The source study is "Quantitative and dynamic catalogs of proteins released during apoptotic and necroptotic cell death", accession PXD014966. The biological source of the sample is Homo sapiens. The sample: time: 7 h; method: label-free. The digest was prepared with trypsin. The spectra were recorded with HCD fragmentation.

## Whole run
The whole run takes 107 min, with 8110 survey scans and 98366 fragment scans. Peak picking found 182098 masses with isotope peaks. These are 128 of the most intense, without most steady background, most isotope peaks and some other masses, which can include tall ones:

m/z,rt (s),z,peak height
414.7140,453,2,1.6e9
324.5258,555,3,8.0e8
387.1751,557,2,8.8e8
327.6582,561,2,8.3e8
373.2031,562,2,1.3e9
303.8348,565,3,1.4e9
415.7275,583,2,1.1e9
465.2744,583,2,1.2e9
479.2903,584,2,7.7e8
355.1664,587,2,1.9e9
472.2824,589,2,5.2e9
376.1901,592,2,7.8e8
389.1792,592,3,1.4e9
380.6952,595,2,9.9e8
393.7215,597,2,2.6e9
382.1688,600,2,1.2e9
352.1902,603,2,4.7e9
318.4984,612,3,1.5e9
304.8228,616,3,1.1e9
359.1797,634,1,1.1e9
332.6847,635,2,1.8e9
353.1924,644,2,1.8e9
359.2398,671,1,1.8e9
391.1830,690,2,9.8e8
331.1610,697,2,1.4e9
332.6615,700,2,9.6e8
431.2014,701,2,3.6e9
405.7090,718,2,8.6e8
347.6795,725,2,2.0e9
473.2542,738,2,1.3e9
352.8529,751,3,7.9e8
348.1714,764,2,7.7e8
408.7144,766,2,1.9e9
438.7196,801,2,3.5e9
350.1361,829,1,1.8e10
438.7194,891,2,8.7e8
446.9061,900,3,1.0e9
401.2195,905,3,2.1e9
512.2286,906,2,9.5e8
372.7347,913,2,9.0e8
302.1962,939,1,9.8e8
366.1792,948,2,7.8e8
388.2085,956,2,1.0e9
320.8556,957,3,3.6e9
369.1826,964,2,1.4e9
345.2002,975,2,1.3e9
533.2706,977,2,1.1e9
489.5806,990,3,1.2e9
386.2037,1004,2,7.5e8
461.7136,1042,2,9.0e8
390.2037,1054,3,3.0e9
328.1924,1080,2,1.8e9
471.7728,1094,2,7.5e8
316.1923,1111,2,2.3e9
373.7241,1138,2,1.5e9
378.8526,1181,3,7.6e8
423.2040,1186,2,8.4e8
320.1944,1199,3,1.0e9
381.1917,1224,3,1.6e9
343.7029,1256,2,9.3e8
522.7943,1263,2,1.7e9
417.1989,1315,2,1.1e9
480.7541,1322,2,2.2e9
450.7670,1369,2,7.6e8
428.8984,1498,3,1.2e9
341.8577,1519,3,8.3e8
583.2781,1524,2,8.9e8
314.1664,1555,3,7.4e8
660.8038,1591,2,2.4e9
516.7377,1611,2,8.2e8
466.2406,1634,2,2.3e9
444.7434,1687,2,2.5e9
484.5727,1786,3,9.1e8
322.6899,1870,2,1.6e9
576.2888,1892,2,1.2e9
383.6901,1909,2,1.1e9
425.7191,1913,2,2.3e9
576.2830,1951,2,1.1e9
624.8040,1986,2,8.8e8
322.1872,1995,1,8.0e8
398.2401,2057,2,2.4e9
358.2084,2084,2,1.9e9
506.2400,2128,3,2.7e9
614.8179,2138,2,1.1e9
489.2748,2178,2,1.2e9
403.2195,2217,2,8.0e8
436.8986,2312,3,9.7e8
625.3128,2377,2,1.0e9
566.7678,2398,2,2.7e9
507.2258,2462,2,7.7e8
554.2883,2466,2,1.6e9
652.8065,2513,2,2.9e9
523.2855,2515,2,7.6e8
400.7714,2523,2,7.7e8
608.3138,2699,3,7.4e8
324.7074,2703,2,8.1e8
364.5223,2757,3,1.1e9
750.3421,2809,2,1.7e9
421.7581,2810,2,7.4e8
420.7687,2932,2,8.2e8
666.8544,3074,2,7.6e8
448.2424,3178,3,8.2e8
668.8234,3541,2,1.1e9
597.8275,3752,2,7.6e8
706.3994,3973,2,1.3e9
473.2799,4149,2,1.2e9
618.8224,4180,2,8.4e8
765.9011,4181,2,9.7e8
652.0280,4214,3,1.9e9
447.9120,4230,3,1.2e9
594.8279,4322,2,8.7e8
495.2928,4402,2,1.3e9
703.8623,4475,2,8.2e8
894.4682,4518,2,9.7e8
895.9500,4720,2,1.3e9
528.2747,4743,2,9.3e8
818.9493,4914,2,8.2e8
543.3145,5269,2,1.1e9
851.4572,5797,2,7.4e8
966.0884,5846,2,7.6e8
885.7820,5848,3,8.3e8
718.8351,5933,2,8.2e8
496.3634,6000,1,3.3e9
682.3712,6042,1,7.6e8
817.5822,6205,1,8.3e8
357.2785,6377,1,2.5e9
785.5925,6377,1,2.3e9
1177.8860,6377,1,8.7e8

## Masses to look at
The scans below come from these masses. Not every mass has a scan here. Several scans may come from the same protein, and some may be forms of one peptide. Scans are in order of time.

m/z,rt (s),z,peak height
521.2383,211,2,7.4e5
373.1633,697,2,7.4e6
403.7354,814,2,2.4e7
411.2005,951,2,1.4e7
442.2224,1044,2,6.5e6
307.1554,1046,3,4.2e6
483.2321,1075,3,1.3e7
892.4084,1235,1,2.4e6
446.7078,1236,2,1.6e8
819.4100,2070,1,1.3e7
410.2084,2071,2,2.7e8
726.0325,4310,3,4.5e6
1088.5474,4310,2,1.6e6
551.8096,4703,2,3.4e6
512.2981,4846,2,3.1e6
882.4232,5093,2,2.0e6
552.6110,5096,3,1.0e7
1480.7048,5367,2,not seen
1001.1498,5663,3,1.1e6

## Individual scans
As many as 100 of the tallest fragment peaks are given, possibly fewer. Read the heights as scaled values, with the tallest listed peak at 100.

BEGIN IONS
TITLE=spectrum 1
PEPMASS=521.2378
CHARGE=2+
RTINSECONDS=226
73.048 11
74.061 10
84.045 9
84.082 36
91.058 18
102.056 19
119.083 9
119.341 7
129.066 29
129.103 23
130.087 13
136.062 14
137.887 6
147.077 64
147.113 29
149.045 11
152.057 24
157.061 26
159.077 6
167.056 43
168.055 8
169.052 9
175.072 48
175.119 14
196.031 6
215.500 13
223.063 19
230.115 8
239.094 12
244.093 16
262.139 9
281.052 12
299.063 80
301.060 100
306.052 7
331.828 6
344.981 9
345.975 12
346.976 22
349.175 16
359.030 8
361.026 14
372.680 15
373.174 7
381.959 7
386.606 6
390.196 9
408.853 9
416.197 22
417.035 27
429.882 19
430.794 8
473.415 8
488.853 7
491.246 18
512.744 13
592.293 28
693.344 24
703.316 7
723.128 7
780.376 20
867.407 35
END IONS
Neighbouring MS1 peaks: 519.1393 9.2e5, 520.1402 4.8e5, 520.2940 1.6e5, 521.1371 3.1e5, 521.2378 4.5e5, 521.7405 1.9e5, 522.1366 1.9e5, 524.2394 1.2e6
Peak identities: y(1) +K at 147.113; y(3) +NE at 390.196; y(4) +T at 491.246; y(5) +T at 592.293; y(6) +T at 693.344; y(7) +S at 780.376; y(8) +S at 867.407; b(2) +SS at 175.072; y(1)-H2O at 129.103; y(1)-NH3 at 130.087; y(3)-NH3 at 373.174; b(2)-H2O at 157.061; b(3)-H2O at 244.093; a(2) at 147.077; imm. T at 74.061; imm. E-H2O at 84.045; imm. K-NH3 at 84.082; imm. E at 102.056
Best candidate: SSSSTTTNEK [99%]

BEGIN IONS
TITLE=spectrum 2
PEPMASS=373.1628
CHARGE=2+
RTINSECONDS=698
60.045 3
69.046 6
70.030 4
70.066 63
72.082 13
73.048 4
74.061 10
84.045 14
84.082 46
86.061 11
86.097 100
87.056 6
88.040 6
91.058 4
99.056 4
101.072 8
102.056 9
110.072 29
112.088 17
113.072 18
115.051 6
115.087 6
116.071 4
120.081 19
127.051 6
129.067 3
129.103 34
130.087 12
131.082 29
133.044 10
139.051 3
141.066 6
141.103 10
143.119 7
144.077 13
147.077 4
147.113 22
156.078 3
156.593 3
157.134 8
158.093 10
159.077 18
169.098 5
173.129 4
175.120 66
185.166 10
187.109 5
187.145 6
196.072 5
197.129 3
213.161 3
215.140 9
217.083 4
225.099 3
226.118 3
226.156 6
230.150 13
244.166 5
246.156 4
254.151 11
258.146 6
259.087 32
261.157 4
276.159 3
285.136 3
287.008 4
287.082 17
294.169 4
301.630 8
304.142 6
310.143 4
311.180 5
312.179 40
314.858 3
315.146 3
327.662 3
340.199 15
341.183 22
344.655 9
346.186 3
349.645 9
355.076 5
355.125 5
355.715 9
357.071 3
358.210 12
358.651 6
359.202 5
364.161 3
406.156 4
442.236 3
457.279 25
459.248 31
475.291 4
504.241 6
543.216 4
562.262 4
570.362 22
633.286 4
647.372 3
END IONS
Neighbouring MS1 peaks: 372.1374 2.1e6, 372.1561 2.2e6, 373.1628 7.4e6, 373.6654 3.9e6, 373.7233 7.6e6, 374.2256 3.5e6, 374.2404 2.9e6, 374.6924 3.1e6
Peak identities: -
Best candidate: unknown

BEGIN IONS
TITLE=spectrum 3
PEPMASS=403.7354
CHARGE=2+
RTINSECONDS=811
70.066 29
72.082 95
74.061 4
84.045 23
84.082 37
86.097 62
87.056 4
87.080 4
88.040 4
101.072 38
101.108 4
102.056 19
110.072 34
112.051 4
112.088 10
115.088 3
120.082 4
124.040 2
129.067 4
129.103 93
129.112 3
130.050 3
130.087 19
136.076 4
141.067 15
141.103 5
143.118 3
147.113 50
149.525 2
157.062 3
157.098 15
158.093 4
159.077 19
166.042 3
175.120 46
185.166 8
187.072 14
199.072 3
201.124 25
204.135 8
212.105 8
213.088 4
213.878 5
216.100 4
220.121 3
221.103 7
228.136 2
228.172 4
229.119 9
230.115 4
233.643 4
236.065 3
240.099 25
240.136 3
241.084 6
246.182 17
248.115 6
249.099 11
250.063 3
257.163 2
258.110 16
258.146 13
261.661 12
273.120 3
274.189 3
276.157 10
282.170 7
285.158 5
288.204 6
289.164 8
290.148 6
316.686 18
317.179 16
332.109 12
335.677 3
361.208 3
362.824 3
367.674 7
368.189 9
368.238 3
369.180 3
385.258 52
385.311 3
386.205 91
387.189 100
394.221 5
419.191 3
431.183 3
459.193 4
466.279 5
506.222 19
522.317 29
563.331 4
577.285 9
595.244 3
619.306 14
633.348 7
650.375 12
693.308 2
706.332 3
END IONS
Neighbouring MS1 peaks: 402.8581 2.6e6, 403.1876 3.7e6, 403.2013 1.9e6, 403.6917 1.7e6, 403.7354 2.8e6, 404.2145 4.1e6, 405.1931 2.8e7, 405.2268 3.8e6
Peak identities: y(1) +R at 175.120; y(2) +L at 288.204; y(3) +P at 385.258; y(4) +H at 522.317; y(4)^2+ at 261.661; y(5) +Q at 650.375; b(2) +GV at 157.098; b(3) +Q at 285.158; y(1)-NH3 at 158.093; y(5)-NH3 at 633.348; y(5)-NH3^2+ at 317.179; a(2) at 129.103; a(3) at 257.163; imm. P at 70.066; imm. V at 72.082; imm. Q-NH3 at 84.045; imm. L/I at 86.097; imm. Q at 101.072; imm. H at 110.072; imm. R-NH3 at 112.088
Best candidate: GVQHPLR [95%]

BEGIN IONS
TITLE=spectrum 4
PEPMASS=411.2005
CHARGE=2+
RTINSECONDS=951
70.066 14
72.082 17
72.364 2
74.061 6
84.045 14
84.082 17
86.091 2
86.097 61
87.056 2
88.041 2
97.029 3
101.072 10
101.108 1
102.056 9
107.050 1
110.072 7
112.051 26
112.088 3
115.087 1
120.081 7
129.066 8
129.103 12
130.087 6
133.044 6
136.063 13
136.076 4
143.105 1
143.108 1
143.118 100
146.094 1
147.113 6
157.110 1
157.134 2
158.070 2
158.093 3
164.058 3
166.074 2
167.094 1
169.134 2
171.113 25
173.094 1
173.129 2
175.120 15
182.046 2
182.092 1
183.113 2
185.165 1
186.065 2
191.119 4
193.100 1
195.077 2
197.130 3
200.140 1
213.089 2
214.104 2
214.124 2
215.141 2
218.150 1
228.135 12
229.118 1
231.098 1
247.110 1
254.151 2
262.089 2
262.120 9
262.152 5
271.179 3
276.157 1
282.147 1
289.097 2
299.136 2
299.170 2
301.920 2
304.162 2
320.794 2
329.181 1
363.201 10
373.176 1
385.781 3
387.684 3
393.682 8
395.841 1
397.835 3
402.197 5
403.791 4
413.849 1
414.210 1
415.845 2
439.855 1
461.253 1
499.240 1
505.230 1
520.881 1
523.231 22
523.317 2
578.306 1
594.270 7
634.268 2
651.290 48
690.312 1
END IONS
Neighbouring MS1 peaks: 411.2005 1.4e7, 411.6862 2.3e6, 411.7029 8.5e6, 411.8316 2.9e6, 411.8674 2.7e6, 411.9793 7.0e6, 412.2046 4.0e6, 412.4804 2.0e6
Peak identities: y(1) +R at 175.120; y(2) +S at 262.152; y(3) +T at 363.201; y(4) +C(cam) at 523.231; y(4)^2+ at 262.120; y(5) +A at 594.270; y(6) +G at 651.290; b(2) +GL at 171.113; b(3) +G at 228.135; b(4) +A at 299.170; y(1)-H2O at 157.110; y(1)-NH3 at 158.093; y(6)-NH3 at 634.268; a(2) at 143.118; a(3) at 200.140; a(4) at 271.179; parent-H2O^2+ at 402.197; int. GA-CO at 101.072; int. GA at 129.066; int. C(cam)T at 262.089; int. GAC(cam) at 289.097; imm. T at 74.061; imm. L/I at 86.097; imm. R-NH3 at 112.088; imm. C(cam) at 133.044
Best candidate: GLGAC(cam)TSR [99%]

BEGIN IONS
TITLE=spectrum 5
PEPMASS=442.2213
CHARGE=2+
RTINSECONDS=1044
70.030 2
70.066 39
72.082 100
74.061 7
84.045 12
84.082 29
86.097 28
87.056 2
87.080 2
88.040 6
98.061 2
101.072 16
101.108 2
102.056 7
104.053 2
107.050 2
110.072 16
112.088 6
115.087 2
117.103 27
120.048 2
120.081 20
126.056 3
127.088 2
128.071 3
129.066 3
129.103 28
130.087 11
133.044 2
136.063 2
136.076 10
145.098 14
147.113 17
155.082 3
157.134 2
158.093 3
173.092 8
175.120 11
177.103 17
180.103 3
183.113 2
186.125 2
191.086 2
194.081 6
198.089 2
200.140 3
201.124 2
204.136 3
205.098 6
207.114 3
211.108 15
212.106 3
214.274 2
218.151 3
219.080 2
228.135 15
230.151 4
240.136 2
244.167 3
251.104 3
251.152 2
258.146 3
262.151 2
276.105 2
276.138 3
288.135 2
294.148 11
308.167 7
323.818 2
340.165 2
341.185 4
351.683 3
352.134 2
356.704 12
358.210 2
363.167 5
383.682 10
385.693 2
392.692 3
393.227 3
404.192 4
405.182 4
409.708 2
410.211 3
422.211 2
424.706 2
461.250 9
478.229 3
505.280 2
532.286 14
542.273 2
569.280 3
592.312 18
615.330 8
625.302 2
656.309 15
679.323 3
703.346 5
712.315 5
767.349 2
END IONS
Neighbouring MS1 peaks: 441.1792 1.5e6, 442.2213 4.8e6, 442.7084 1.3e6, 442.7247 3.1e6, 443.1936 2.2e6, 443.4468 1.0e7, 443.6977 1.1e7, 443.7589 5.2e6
Peak identities: y(1) +K at 147.113; y(2) +M(ox) at 294.148; y(3) +Q at 422.211; y(4) +F at 569.280; y(5) +S at 656.309; y(6)^2+ +Q at 392.692; b(2) +VQ at 228.135; y(1)-H2O at 129.103; y(1)-NH3 at 130.087; y(2)-CH4SO at 230.151; y(2)-H2O at 276.138; y(3)-CH4SO at 358.210; y(3)-NH3 at 405.182; y(4)-CH4SO at 505.280; y(5)-CH4SO at 592.312; y(6)-NH3 at 767.349; y(6)-H2O^2+ at 383.682; b(2)-NH3 at 211.108; a(2) at 200.140; int. QSF at 363.167; imm. V at 72.082; imm. Q-NH3 at 84.045; imm. K-NH3 at 84.082; imm. Q at 101.072; imm. K at 101.108; imm. M at 104.053; imm. F at 120.081
Best candidate: VQSFQM(ox)K [99%]

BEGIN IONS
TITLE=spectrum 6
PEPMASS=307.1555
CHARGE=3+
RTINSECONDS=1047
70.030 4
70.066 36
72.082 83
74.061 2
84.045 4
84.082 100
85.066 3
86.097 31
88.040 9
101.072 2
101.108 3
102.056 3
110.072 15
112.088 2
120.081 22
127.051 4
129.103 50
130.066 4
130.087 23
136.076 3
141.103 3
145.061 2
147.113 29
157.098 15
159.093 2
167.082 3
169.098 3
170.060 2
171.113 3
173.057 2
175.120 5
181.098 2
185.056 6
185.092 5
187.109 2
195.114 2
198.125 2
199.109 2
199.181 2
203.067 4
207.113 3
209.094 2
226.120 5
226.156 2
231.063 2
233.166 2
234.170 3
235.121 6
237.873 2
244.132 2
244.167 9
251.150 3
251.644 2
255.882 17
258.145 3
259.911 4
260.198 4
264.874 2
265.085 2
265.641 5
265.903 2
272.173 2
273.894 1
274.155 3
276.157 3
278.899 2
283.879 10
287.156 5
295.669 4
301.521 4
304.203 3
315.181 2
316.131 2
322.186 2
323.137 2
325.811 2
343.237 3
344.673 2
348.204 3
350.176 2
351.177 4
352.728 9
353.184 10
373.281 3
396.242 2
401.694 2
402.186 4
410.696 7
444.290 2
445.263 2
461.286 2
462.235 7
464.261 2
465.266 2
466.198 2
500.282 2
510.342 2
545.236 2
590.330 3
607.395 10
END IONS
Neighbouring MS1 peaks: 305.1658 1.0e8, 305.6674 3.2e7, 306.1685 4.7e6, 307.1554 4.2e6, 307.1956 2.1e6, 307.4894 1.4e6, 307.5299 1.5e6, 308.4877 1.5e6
Peak identities: y(1) +K at 147.113; y(1)^2+ at 74.061; y(2) +E at 276.157; y(3) +W at 462.235; y(4) +K at 590.330; y(4)^2+ at 295.669; y(5)^2+ +D at 353.184; y(6)^2+ +D at 410.696; y(1)-H2O at 129.103; y(1)-NH3 at 130.087; y(2)-H2O at 258.145; y(2)-NH3^2+ at 130.066; y(4)-NH3^2+ at 287.156; y(5)-NH3^2+ at 344.673; y(6)-H2O^2+ at 401.694; y(6)-NH3^2+ at 402.186; a(2) at 187.109; int. DDKW at 545.236; imm. V at 72.082; imm. E-H2O at 84.045; imm. K-NH3 at 84.082; imm. D at 88.040; imm. K at 101.108; imm. E at 102.056; imm. W at 159.093
Best candidate: VDDKWEK [99%]

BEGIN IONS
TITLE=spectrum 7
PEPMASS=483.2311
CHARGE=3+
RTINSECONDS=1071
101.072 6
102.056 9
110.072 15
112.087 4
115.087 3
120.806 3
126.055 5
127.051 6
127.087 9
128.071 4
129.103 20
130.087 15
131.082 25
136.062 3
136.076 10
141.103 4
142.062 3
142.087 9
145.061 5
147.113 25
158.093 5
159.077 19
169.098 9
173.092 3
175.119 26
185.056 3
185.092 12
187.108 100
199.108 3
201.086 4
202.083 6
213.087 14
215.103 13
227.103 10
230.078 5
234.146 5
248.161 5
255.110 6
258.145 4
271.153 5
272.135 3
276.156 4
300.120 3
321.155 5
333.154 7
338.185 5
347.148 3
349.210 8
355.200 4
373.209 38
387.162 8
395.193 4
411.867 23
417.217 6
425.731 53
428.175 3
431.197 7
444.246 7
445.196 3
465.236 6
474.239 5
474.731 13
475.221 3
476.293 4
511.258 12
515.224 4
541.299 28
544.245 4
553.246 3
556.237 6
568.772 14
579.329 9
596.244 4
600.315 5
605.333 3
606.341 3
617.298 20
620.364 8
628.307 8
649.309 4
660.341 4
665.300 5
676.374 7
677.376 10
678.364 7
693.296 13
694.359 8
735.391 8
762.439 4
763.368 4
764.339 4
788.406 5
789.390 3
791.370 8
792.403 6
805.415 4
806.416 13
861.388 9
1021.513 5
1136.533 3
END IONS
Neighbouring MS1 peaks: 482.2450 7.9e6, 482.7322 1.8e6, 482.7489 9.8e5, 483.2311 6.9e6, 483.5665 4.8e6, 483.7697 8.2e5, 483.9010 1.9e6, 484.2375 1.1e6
Peak identities: y(1) +K at 147.113; y(2) +E at 276.156; y(3) +P at 373.209; y(3)^2+ at 187.108; y(4) +A at 444.246; y(5) +P at 541.299; y(5)^2+ at 271.153; y(6) +H at 678.364; y(7) +Q at 806.416; y(9) +SQ at 1021.513; y(9)^2+ at 511.258; y(10) +D at 1136.533; y(10)^2+ at 568.772; y(11)^2+ +P at 617.298; y(11)^3+ at 411.867; b(2) +DV at 215.103; y(1)-H2O at 129.103; y(1)-NH3 at 130.087; y(2)-H2O at 258.145; y(3)-H2O at 355.200; y(6)-H2O at 660.341; y(7)-H2O at 788.406; y(7)-NH3 at 789.390; b(8)-H2O^2+ at 445.196; int. PDS at 300.120; int. PAPE at 395.193; int. PDSQ at 428.175; int. PDSQQ at 556.237; int. PDSQQH at 693.296; imm. Q at 101.072; imm. E at 102.056; imm. H at 110.072
Best candidate: DVPDSQQHPAPEK [99%]

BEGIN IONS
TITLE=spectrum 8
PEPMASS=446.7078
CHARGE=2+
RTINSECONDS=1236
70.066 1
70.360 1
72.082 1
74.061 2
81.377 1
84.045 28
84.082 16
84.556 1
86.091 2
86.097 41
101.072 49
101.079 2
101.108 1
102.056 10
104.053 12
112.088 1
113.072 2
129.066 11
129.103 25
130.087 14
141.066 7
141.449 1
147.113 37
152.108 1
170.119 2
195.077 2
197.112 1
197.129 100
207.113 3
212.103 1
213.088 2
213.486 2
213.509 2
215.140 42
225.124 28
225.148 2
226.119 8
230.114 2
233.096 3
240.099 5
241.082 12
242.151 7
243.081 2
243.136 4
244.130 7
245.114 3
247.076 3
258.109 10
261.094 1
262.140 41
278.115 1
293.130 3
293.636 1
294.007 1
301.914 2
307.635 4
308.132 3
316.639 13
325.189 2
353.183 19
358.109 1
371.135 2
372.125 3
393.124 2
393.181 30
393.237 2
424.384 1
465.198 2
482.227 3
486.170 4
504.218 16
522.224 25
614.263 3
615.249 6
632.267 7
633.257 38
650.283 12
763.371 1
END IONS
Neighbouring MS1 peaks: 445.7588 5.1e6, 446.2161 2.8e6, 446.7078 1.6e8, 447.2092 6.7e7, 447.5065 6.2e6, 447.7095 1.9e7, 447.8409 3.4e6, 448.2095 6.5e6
Peak identities: y(1) +K at 147.113; y(2) +D at 262.140; y(3) +M at 393.181; y(4) +E at 522.224; y(5) +Q at 650.283; y(6) +L at 763.371; b(2) +EL at 243.136; y(1)-H2O at 129.103; y(1)-NH3 at 130.087; y(2)-H2O at 244.130; y(2)-NH3 at 245.114; y(4)-H2O at 504.218; y(5)-H2O at 632.267; y(5)-NH3 at 633.257; y(5)-H2O^2+ at 316.639; b(2)-H2O at 225.124; b(3)-H2O at 353.183; b(4)-H2O at 482.227; a(1) at 102.056; a(2) at 215.140; int. QE-CO at 230.114; int. QE-H2O at 240.099; int. LQ at 242.151; int. MD at 247.076; int. QE at 258.109; imm. E-H2O at 84.045; imm. K-NH3 at 84.082; imm. L/I at 86.097; imm. Q at 101.072; imm. K at 101.108; imm. M at 104.053
Best candidate: ELQEMDK [99%]

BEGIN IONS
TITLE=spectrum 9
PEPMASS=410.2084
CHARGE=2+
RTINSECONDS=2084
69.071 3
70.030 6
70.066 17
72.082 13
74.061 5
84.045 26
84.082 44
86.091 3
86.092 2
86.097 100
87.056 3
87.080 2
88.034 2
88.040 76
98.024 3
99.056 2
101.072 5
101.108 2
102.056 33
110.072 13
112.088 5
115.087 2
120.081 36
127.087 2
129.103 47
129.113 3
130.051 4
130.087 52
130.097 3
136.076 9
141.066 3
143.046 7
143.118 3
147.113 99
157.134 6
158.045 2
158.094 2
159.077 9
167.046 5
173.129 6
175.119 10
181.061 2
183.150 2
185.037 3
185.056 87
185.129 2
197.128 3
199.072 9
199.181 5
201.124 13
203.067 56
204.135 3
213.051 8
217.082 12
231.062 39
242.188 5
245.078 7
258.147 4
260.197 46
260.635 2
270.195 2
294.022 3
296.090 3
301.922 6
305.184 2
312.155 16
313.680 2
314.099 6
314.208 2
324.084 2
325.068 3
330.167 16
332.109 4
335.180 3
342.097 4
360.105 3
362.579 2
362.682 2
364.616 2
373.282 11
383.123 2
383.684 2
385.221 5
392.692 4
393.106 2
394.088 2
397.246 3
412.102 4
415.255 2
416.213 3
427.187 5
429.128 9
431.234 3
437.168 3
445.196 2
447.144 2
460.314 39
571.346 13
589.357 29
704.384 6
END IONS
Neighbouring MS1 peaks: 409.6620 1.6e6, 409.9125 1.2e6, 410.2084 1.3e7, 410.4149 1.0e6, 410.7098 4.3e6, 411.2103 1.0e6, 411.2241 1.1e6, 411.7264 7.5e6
Peak identities: y(1) +K at 147.113; y(2) +I at 260.197; y(3) +L at 373.282; y(4) +S at 460.314; y(5) +E at 589.357; y(6) +D at 704.384; b(2) +DD at 231.062; b(3) +E at 360.105; y(1)-H2O at 129.103; y(1)-NH3 at 130.087; y(2)-H2O at 242.188; y(5)-H2O at 571.346; b(2)-H2O at 213.051; b(3)-H2O at 342.097; b(4)-H2O at 429.128; a(1) at 88.040; a(2) at 203.067; a(3) at 332.109; int. SL-CO at 173.129; int. ES-H2O at 199.072; int. SL at 201.124; int. ES at 217.082; int. DE at 245.078; int. ESL-H2O at 312.155; int. SLI at 314.208; int. ESL at 330.167; int. DESL at 445.196; imm. E-H2O at 84.045; imm. K-NH3 at 84.082; imm. L/I at 86.097; imm. K at 101.108; imm. E at 102.056
Best candidate: DDESLIK [99%]

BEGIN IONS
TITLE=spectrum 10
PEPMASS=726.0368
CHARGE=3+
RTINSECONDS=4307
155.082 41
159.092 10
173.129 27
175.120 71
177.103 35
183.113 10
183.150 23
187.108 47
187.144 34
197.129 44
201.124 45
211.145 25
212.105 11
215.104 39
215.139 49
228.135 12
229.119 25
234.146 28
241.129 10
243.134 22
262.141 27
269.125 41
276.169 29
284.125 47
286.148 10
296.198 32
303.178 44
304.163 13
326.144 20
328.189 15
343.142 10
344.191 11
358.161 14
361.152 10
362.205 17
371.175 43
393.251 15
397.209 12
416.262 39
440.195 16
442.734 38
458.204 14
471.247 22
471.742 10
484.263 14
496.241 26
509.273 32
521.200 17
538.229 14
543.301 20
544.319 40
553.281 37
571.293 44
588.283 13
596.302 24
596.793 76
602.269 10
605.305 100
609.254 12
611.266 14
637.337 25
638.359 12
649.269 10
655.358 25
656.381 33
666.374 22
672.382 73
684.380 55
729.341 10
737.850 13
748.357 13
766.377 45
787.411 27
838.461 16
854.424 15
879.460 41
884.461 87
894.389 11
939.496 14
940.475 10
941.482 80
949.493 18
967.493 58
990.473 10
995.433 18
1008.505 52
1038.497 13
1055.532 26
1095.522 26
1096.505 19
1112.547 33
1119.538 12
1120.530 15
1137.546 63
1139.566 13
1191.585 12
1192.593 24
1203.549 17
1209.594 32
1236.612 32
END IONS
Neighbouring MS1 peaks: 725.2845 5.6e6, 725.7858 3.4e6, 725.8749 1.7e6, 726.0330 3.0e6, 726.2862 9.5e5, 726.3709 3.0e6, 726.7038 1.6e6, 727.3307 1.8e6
Peak identities: y(1) +R at 175.120; y(2) +Q at 303.178; y(3) +L at 416.262; y(4) +Q at 544.319; y(5) +Q at 672.382; y(6) +D at 787.411; y(7) +P at 884.461; y(7)^2+ at 442.734; y(8) +G at 941.482; y(8)^2+ at 471.247; y(9) +N at 1055.532; y(10) +G at 1112.547; y(11) +P at 1209.594; y(11)^2+ at 605.305; b(2) +LP at 211.145; b(4) +LC(cam) at 484.263; b(5) +S at 571.293; b(6) +L at 684.380; b(8) +PG at 838.461; b(9) +E at 967.493; y(2)-NH3 at 286.148; y(5)-NH3 at 655.358; y(9)-NH3 at 1038.497; y(10)-NH3 at 1095.522; y(11)-H2O at 1191.585; y(11)-H2O^2+ at 596.302; y(11)-NH3^2+ at 596.793; y(14)-H2O^2+ at 737.850; b(5)-H2O at 553.281; b(6)-H2O at 666.374; b(9)-H2O at 949.493; a(2) at 183.150; a(5) at 543.301; a(6) at 656.381; a(9) at 939.496; int. PG at 155.082; int. SL-CO at 173.129; int. SL-H2O at 183.113; int. SL at 201.124; int. PGN at 269.125; int. PGE at 284.125; int. PLC(cam) at 371.175; int. LPGE at 397.209; int. PGNGPD at 538.229
Best candidate: LPLC(cam)SLPGEPGNGPDQQLQR [90%]

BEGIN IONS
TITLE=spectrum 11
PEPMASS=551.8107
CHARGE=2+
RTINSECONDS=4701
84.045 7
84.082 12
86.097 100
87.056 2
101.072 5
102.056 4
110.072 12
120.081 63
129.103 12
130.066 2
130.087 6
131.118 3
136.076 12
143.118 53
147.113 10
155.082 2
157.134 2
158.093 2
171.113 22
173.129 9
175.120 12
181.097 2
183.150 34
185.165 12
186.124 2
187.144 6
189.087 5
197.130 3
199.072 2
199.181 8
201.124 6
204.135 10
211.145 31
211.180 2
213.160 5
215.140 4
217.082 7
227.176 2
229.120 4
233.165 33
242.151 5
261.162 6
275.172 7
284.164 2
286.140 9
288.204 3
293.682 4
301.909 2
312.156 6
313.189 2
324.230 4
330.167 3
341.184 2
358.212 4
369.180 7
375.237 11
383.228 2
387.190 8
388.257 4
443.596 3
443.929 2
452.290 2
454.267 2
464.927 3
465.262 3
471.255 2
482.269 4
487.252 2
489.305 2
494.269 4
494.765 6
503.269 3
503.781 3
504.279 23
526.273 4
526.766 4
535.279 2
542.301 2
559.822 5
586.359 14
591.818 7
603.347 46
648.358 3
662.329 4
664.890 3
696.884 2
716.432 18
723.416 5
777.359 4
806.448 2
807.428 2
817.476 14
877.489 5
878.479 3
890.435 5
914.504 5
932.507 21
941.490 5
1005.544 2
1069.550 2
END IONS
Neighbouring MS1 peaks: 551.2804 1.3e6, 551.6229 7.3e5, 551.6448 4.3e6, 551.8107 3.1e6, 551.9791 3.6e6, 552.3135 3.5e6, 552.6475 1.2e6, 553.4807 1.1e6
Peak identities: y(1) +R at 175.120; y(2) +I at 288.204; y(3) +S at 375.237; y(4) +E at 504.279; y(5) +V at 603.347; y(6) +L at 716.432; y(7) +T at 817.476; y(8) +D at 932.507; b(2) +GL at 171.113; b(3) +D at 286.140; b(4) +T at 387.190; y(1)-NH3 at 158.093; y(3)-NH3 at 358.212; y(4)-NH3 at 487.252; y(8)-H2O at 914.504; b(4)-H2O at 369.180; a(2) at 143.118; int. SI-CO at 173.129; int. LV-CO at 185.165; int. TL-CO at 187.144; int. DT-CO at 189.087; int. TL-H2O at 197.130; int. DT-H2O at 199.072; int. SI at 201.124; int. LV at 213.160; int. TL at 215.140; int. DT at 217.082; int. LD at 229.120; int. LDT-H2O at 312.156; int. LDT at 330.167; imm. E-H2O at 84.045; imm. L/I at 86.097; imm. E at 102.056
Best candidate: GLDTLVESIR [99%]
Further peaks fit a co-eluting peptide: LFPLIQAM(ox)HPTLAGK [z=3] - y(1) at 147.113; y(2) at 204.135; b(2) at 261.162; y(3) at 275.172; y(4) at 388.257; y(5) at 489.305; y(6) at 586.359; y(7) at 723.416; y(9) at 941.490; y(10) at 1069.550

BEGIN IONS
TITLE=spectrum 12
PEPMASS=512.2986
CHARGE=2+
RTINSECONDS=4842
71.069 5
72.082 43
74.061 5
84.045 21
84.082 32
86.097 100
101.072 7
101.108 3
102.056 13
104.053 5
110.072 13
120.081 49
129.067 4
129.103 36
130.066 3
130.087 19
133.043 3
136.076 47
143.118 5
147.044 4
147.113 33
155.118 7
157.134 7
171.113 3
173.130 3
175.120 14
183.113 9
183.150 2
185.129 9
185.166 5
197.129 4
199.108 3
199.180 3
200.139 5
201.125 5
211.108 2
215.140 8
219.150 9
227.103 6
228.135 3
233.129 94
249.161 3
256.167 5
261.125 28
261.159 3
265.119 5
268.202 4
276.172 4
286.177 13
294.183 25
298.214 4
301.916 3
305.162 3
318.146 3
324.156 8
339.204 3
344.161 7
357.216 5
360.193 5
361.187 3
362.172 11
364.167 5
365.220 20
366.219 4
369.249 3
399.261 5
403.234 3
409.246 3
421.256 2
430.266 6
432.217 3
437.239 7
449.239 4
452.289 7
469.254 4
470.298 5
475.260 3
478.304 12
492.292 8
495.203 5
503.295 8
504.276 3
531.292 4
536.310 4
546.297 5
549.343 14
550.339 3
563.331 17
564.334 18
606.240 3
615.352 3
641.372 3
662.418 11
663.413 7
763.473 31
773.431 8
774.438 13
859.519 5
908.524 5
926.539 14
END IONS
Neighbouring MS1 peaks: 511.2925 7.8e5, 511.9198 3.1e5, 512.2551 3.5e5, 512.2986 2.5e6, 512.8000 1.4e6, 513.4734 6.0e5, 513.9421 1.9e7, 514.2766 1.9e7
Peak identities: y(1) +K at 147.113; y(2) +F at 294.183; y(3) +A at 365.220; y(4) +L at 478.304; y(5) +A at 549.343; y(7) +TL at 763.473; y(8) +Y at 926.539; b(2) +PY at 261.125; b(3) +T at 362.172; b(4) +L at 475.260; b(5) +A at 546.297; y(1)-H2O at 129.103; y(1)-NH3 at 130.087; y(2)-H2O at 276.172; y(8)-H2O at 908.524; b(3)-H2O at 344.161; b(6)-H2O at 641.372; a(2) at 233.129; parent-H2O^2+ at 503.295; int. LA-CO at 157.134; int. LA at 185.129; int. TL-H2O at 197.129; int. TL at 215.140; int. ALA at 256.167; int. YT at 265.119; int. TLA at 286.177; int. LAL at 298.214; int. LALA at 369.249; int. TLAL at 399.261; int. ALAF at 403.234; int. YTLA at 449.239; imm. T at 74.061; imm. K-NH3 at 84.082; imm. L/I at 86.097; imm. K at 101.108; imm. F at 120.081; imm. Y at 136.076
Best candidate: PYTLALAFK [99%]

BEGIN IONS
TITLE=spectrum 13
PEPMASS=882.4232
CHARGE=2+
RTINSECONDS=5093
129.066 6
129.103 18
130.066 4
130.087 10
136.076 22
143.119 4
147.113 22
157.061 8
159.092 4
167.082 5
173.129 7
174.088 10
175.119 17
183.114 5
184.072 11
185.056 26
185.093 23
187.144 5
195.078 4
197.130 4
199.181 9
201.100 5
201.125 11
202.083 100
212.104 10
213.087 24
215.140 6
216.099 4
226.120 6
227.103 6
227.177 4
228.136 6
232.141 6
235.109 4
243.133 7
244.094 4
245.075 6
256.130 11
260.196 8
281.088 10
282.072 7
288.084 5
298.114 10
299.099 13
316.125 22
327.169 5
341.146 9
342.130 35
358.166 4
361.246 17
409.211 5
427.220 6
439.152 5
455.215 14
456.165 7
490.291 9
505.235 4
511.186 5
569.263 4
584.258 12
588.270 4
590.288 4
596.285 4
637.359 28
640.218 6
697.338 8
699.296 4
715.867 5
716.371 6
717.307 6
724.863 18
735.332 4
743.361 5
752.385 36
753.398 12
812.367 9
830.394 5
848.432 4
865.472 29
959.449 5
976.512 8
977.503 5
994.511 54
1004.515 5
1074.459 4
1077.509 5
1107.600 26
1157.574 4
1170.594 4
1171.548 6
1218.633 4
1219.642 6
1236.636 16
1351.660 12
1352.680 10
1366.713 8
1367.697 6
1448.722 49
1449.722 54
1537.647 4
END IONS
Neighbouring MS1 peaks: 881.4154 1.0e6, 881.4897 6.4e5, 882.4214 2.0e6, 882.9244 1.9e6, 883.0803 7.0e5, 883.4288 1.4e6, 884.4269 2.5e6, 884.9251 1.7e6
Peak identities: y(1) +K at 147.113; y(2) +L at 260.196; y(3) +T at 361.246; y(4) +E at 490.291; y(5) +F at 637.359; y(6) +D at 752.385; y(7) +I at 865.472; y(8) +E at 994.511; y(9) +I at 1107.600; y(10) +E at 1236.636; y(11) +D at 1351.660; y(12) +P at 1448.722; y(12)^2+ at 724.863; b(2) +NS at 202.083; b(3) +N at 316.125; y(1)-H2O at 129.103; y(1)-NH3 at 130.087; y(7)-NH3 at 848.432; y(8)-H2O at 976.512; y(10)-H2O at 1218.633; y(12)-H2O^2+ at 715.867; b(2)-H2O at 184.072; b(2)-NH3 at 185.056; b(3)-H2O at 298.114; b(3)-NH3 at 299.099; b(5)-NH3 at 511.186; b(6)-NH3 at 640.218; a(2) at 174.088; int. PD-CO at 185.093; int. TL-CO at 187.144; int. TL-H2O at 197.130; int. NP at 212.104; int. PD at 213.087; int. TL at 215.140; int. EI at 243.133; int. PDE at 342.130; int. PDEI at 455.215; int. PDEIE at 584.258; int. PDEIEI at 697.338; y(12)-H2O^2+ 13C at 716.371; y(10)-H2O 13C at 1219.642; y(12) 13C at 1449.722
Best candidate: NSNPDEIEIDFETLK [99%]

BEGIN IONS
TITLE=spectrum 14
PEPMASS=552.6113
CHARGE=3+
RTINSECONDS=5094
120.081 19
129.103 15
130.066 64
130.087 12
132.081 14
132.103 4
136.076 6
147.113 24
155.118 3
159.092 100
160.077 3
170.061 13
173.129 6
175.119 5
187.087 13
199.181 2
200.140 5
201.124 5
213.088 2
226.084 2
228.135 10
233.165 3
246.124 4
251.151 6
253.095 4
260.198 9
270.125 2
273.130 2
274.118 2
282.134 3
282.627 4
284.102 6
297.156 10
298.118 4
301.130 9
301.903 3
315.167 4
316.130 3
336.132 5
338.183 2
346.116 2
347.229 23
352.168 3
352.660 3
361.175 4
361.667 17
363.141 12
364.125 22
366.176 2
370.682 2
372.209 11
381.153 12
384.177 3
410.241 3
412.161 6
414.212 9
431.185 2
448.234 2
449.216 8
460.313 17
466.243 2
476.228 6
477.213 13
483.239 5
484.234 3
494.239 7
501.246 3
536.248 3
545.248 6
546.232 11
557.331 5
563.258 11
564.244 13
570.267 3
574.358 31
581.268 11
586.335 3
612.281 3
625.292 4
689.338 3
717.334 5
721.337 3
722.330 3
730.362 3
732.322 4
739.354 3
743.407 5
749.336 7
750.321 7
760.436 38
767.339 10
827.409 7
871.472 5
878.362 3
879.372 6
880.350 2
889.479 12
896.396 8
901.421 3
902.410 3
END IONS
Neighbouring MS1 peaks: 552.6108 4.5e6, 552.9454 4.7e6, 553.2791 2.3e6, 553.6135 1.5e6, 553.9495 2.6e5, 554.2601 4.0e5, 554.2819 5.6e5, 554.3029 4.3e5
Peak identities: y(1) +K at 147.113; y(2) +I at 260.198; y(3) +S at 347.229; y(4) +L at 460.313; y(5) +N at 574.358; y(6) +W at 760.436; y(7) +E at 889.479; b(3) +QDH at 381.153; b(4) +L at 494.239; b(5) +S at 581.268; b(6)^2+ +W at 384.177; b(7) +E at 896.396; y(1)-H2O at 129.103; y(1)-NH3 at 130.087; y(5)-NH3 at 557.331; y(6)-NH3 at 743.407; y(6)-NH3^2+ at 372.209; y(7)-H2O at 871.472; b(2)-H2O at 226.084; b(3)-H2O at 363.141; b(3)-NH3 at 364.125; b(4)-H2O at 476.228; b(4)-NH3 at 477.213; b(5)-H2O at 563.258; b(5)-NH3 at 564.244; b(5)-H2O^2+ at 282.134; b(5)-NH3^2+ at 282.627; b(6)-H2O at 749.336; b(6)-NH3 at 750.321; b(7)-NH3 at 879.372; a(4) at 466.243; int. LS-CO at 173.129; int. NL-CO at 200.140; int. LS at 201.124; int. NL at 228.135; int. SW-CO at 246.124; int. HL at 251.151; int. DH at 253.095; int. SW at 274.118; int. NLS-H2O at 297.156; int. WE-H2O at 298.118; int. WN at 301.130; int. NLS at 315.167; int. WE at 316.130; int. HLS at 338.183; int. DHL at 366.176; int. WNL at 414.212; int. WNLS at 501.246; imm. W at 159.092
Best candidate: QDHLSWEWNLSIK [99%]

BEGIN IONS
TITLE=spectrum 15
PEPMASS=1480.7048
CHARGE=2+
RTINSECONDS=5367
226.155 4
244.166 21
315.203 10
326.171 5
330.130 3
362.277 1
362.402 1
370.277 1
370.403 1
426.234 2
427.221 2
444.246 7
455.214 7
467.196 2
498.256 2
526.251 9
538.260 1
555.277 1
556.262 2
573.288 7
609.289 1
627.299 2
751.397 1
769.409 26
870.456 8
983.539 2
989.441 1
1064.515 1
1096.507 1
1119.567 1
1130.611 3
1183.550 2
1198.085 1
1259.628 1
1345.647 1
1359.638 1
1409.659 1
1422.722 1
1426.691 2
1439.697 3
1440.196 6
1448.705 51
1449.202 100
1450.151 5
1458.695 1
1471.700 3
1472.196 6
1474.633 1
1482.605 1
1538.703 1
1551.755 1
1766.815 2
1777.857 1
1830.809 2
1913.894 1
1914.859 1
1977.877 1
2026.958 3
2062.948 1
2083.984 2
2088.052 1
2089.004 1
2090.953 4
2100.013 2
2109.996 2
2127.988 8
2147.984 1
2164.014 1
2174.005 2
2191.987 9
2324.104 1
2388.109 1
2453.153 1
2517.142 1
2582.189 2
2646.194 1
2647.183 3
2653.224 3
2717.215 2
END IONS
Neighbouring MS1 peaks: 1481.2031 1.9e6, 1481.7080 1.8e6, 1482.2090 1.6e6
Peak identities: y(2) +PK at 244.166; y(3) +A at 315.203; y(4) +E at 444.246; y(5) +E at 573.288; y(7) +PV at 769.409; y(8) +T at 870.456; y(9) +L at 983.539; y(10) +F at 1130.611; y(11) +E at 1259.628; y(12) +Y at 1422.722; y(13) +E at 1551.755; y(15) +PE at 1777.857; y(18) +GPR at 2088.052; y(21)^2+ +GSY at 1198.085; b(4) at 467.196; b(11) at 1183.550; b(13) +PE at 1409.659; b(14) +E at 1538.703; b(16) +YE at 1830.809; b(17) +F at 1977.877; b(17)^2+ at 989.441; b(18) +L at 2090.953; b(19) +T at 2191.987; b(19)^2+ at 1096.507; b(21) +PV at 2388.109; b(22) +E at 2517.142; b(23) +E at 2646.194; b(24) +A at 2717.215; y(2)-H2O at 226.155; y(4)-H2O at 426.234; y(4)-NH3 at 427.221; y(5)-H2O at 555.277; y(5)-NH3 at 556.262; y(7)-H2O at 751.397; b(13)-CH4SO at 1345.647; b(18)-CH4SO at 2026.958; b(19)-H2O at 2174.005; b(22)-CH4SO at 2453.153; a(18) at 2062.948; a(19) at 2164.014; parent-CH4SO^2+ at 1448.705; parent-H2O^2+ at 1471.700; parent-NH3^2+ at 1472.196; int. PVE at 326.171; int. EEA at 330.130; int. PVEE at 455.214; int. PVEEA at 526.251; parent-CH4SO^2+ 13C at 1449.202; b(23) 13C at 2647.183
Best candidate: ATFM(ox)VGSYGPRPEEYEFLTPVEEAPK [99%]

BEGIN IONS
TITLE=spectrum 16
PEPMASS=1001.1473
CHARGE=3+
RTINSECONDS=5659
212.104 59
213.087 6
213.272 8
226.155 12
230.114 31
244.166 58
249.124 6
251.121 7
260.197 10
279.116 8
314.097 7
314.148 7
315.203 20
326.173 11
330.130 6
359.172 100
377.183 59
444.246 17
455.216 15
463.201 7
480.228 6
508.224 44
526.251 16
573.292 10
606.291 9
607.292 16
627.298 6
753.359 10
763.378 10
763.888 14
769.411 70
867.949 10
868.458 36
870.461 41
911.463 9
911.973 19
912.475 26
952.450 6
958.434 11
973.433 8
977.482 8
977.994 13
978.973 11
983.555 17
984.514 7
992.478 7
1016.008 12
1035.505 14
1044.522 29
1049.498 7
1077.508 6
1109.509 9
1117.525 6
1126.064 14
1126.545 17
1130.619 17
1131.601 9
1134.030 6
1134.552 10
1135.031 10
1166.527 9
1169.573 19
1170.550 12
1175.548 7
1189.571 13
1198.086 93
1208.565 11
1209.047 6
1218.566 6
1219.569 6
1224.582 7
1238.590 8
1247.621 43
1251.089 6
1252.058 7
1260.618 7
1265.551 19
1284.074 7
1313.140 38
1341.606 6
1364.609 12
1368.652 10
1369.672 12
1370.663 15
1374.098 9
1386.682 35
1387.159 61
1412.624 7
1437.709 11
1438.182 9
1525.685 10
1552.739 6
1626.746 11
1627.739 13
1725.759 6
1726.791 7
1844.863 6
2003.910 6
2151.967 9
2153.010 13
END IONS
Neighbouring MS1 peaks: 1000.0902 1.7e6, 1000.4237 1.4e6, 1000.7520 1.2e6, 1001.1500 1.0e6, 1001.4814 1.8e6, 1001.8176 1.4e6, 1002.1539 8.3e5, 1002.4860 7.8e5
Against scan 15, this peptide measures about 41.03 Da heavier. Shared peaks include that scan's y(3), y(4), y(5), y(7), y(8), y(9), y(10) and y(21)^2+. Shifted by that mass: scan 15's b(4) to 508.224, b(11) to 1224.582.
Peak identities: y(2) +PK at 244.166; y(3) +A at 315.203; y(4) +E at 444.246; y(5) +E at 573.292; y(7) +PV at 769.411; y(8) +T at 870.461; y(9) +L at 983.555; y(10) +F at 1130.619; y(17)^2+ at 1016.008; y(18)^2+ +G at 1044.522; y(19)^2+ +Y at 1126.064; y(20)^2+ +S at 1169.573; y(21)^2+ +G at 1198.086; y(22)^2+ +V at 1247.621; y(23)^2+ +M at 1313.140; y(24)^2+ +F at 1386.682; b(2) +(cam)-AT at 230.114; b(3) +F at 377.183; b(4) +M at 508.224; b(5) +V at 607.292; b(11) at 1224.582; y(2)-H2O at 226.155; y(18)-H2O^2+ at 1035.505; y(19)-NH3^2+ at 1117.525; y(21)-NH3^2+ at 1189.571; y(22)-H2O^2+ at 1238.590; b(2)-H2O at 212.104; b(3)-H2O at 359.172; b(15)-NH3 at 1725.759; a(4) at 480.228; int. TF at 249.124; int. FM-CO at 251.121; int. FM at 279.116; int. PVE at 326.173; int. EEA at 330.130; int. PVEE at 455.216; int. PVEEA at 526.251
Best candidate: (cam)-ATFMVGSYGPRPEEYEFLTPVEEAPK [75%]

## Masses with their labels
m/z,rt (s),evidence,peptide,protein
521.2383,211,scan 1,SSSSTTTNEK,ARID1A
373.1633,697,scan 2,not assigned,-
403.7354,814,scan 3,GVQHPLR,VPS35
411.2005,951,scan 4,GLGAC(cam)TSR,NIF3L1
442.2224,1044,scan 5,VQSFQM(ox)K,VPS35
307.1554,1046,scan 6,VDDKWEK,VPS35
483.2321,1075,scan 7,DVPDSQQHPAPEK,BRD4
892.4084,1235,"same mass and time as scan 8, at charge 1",ELQEMDK,ARHGDIB
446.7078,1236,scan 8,ELQEMDK,ARHGDIB
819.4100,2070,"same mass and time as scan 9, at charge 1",DDESLIK,ARHGDIB
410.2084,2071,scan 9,DDESLIK,ARHGDIB
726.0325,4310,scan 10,LPLC(cam)SLPGEPGNGPDQQLQR,ATXN7L3B
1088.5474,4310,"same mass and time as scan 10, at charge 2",LPLC(cam)SLPGEPGNGPDQQLQR,ATXN7L3B
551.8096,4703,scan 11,GLDTLVESIR,BCL10
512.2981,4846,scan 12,PYTLALAFK,MTHFS
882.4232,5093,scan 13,NSNPDEIEIDFETLK,BRD4 (or a close relative)
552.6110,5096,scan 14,QDHLSWEWNLSIK,ARHGDIB
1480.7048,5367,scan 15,ATFM(ox)VGSYGPRPEEYEFLTPVEEAPK,ARHGDIB
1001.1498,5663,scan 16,(cam)-ATFMVGSYGPRPEEYEFLTPVEEAPK (uncertain),"ARHGDIB, if the peptide is right"

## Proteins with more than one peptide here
- Scans 3, 5 and 6: 3 peptides of Vacuolar protein sorting-associated protein 35 (VPS35, Q96QK1). These scans cover residues 25-31, 139-145 and 549-555 of its 796 residues.
- Scans 7 and 13: 2 peptides of Bromodomain-containing protein 4 (BRD4, O60885). These scans cover residues 334-346 and 646-660 of its 1362 residues. 1 of the peptides could also come from a close relative.
- Scans 8, 9, 14 and 15: 4 peptides of Rho GDP-dissociation inhibitor 2 (ARHGDIB, P52566). These scans cover residues 34-47, 139-164 and 184-196 of its 201 residues. Scan 16 may belong here too.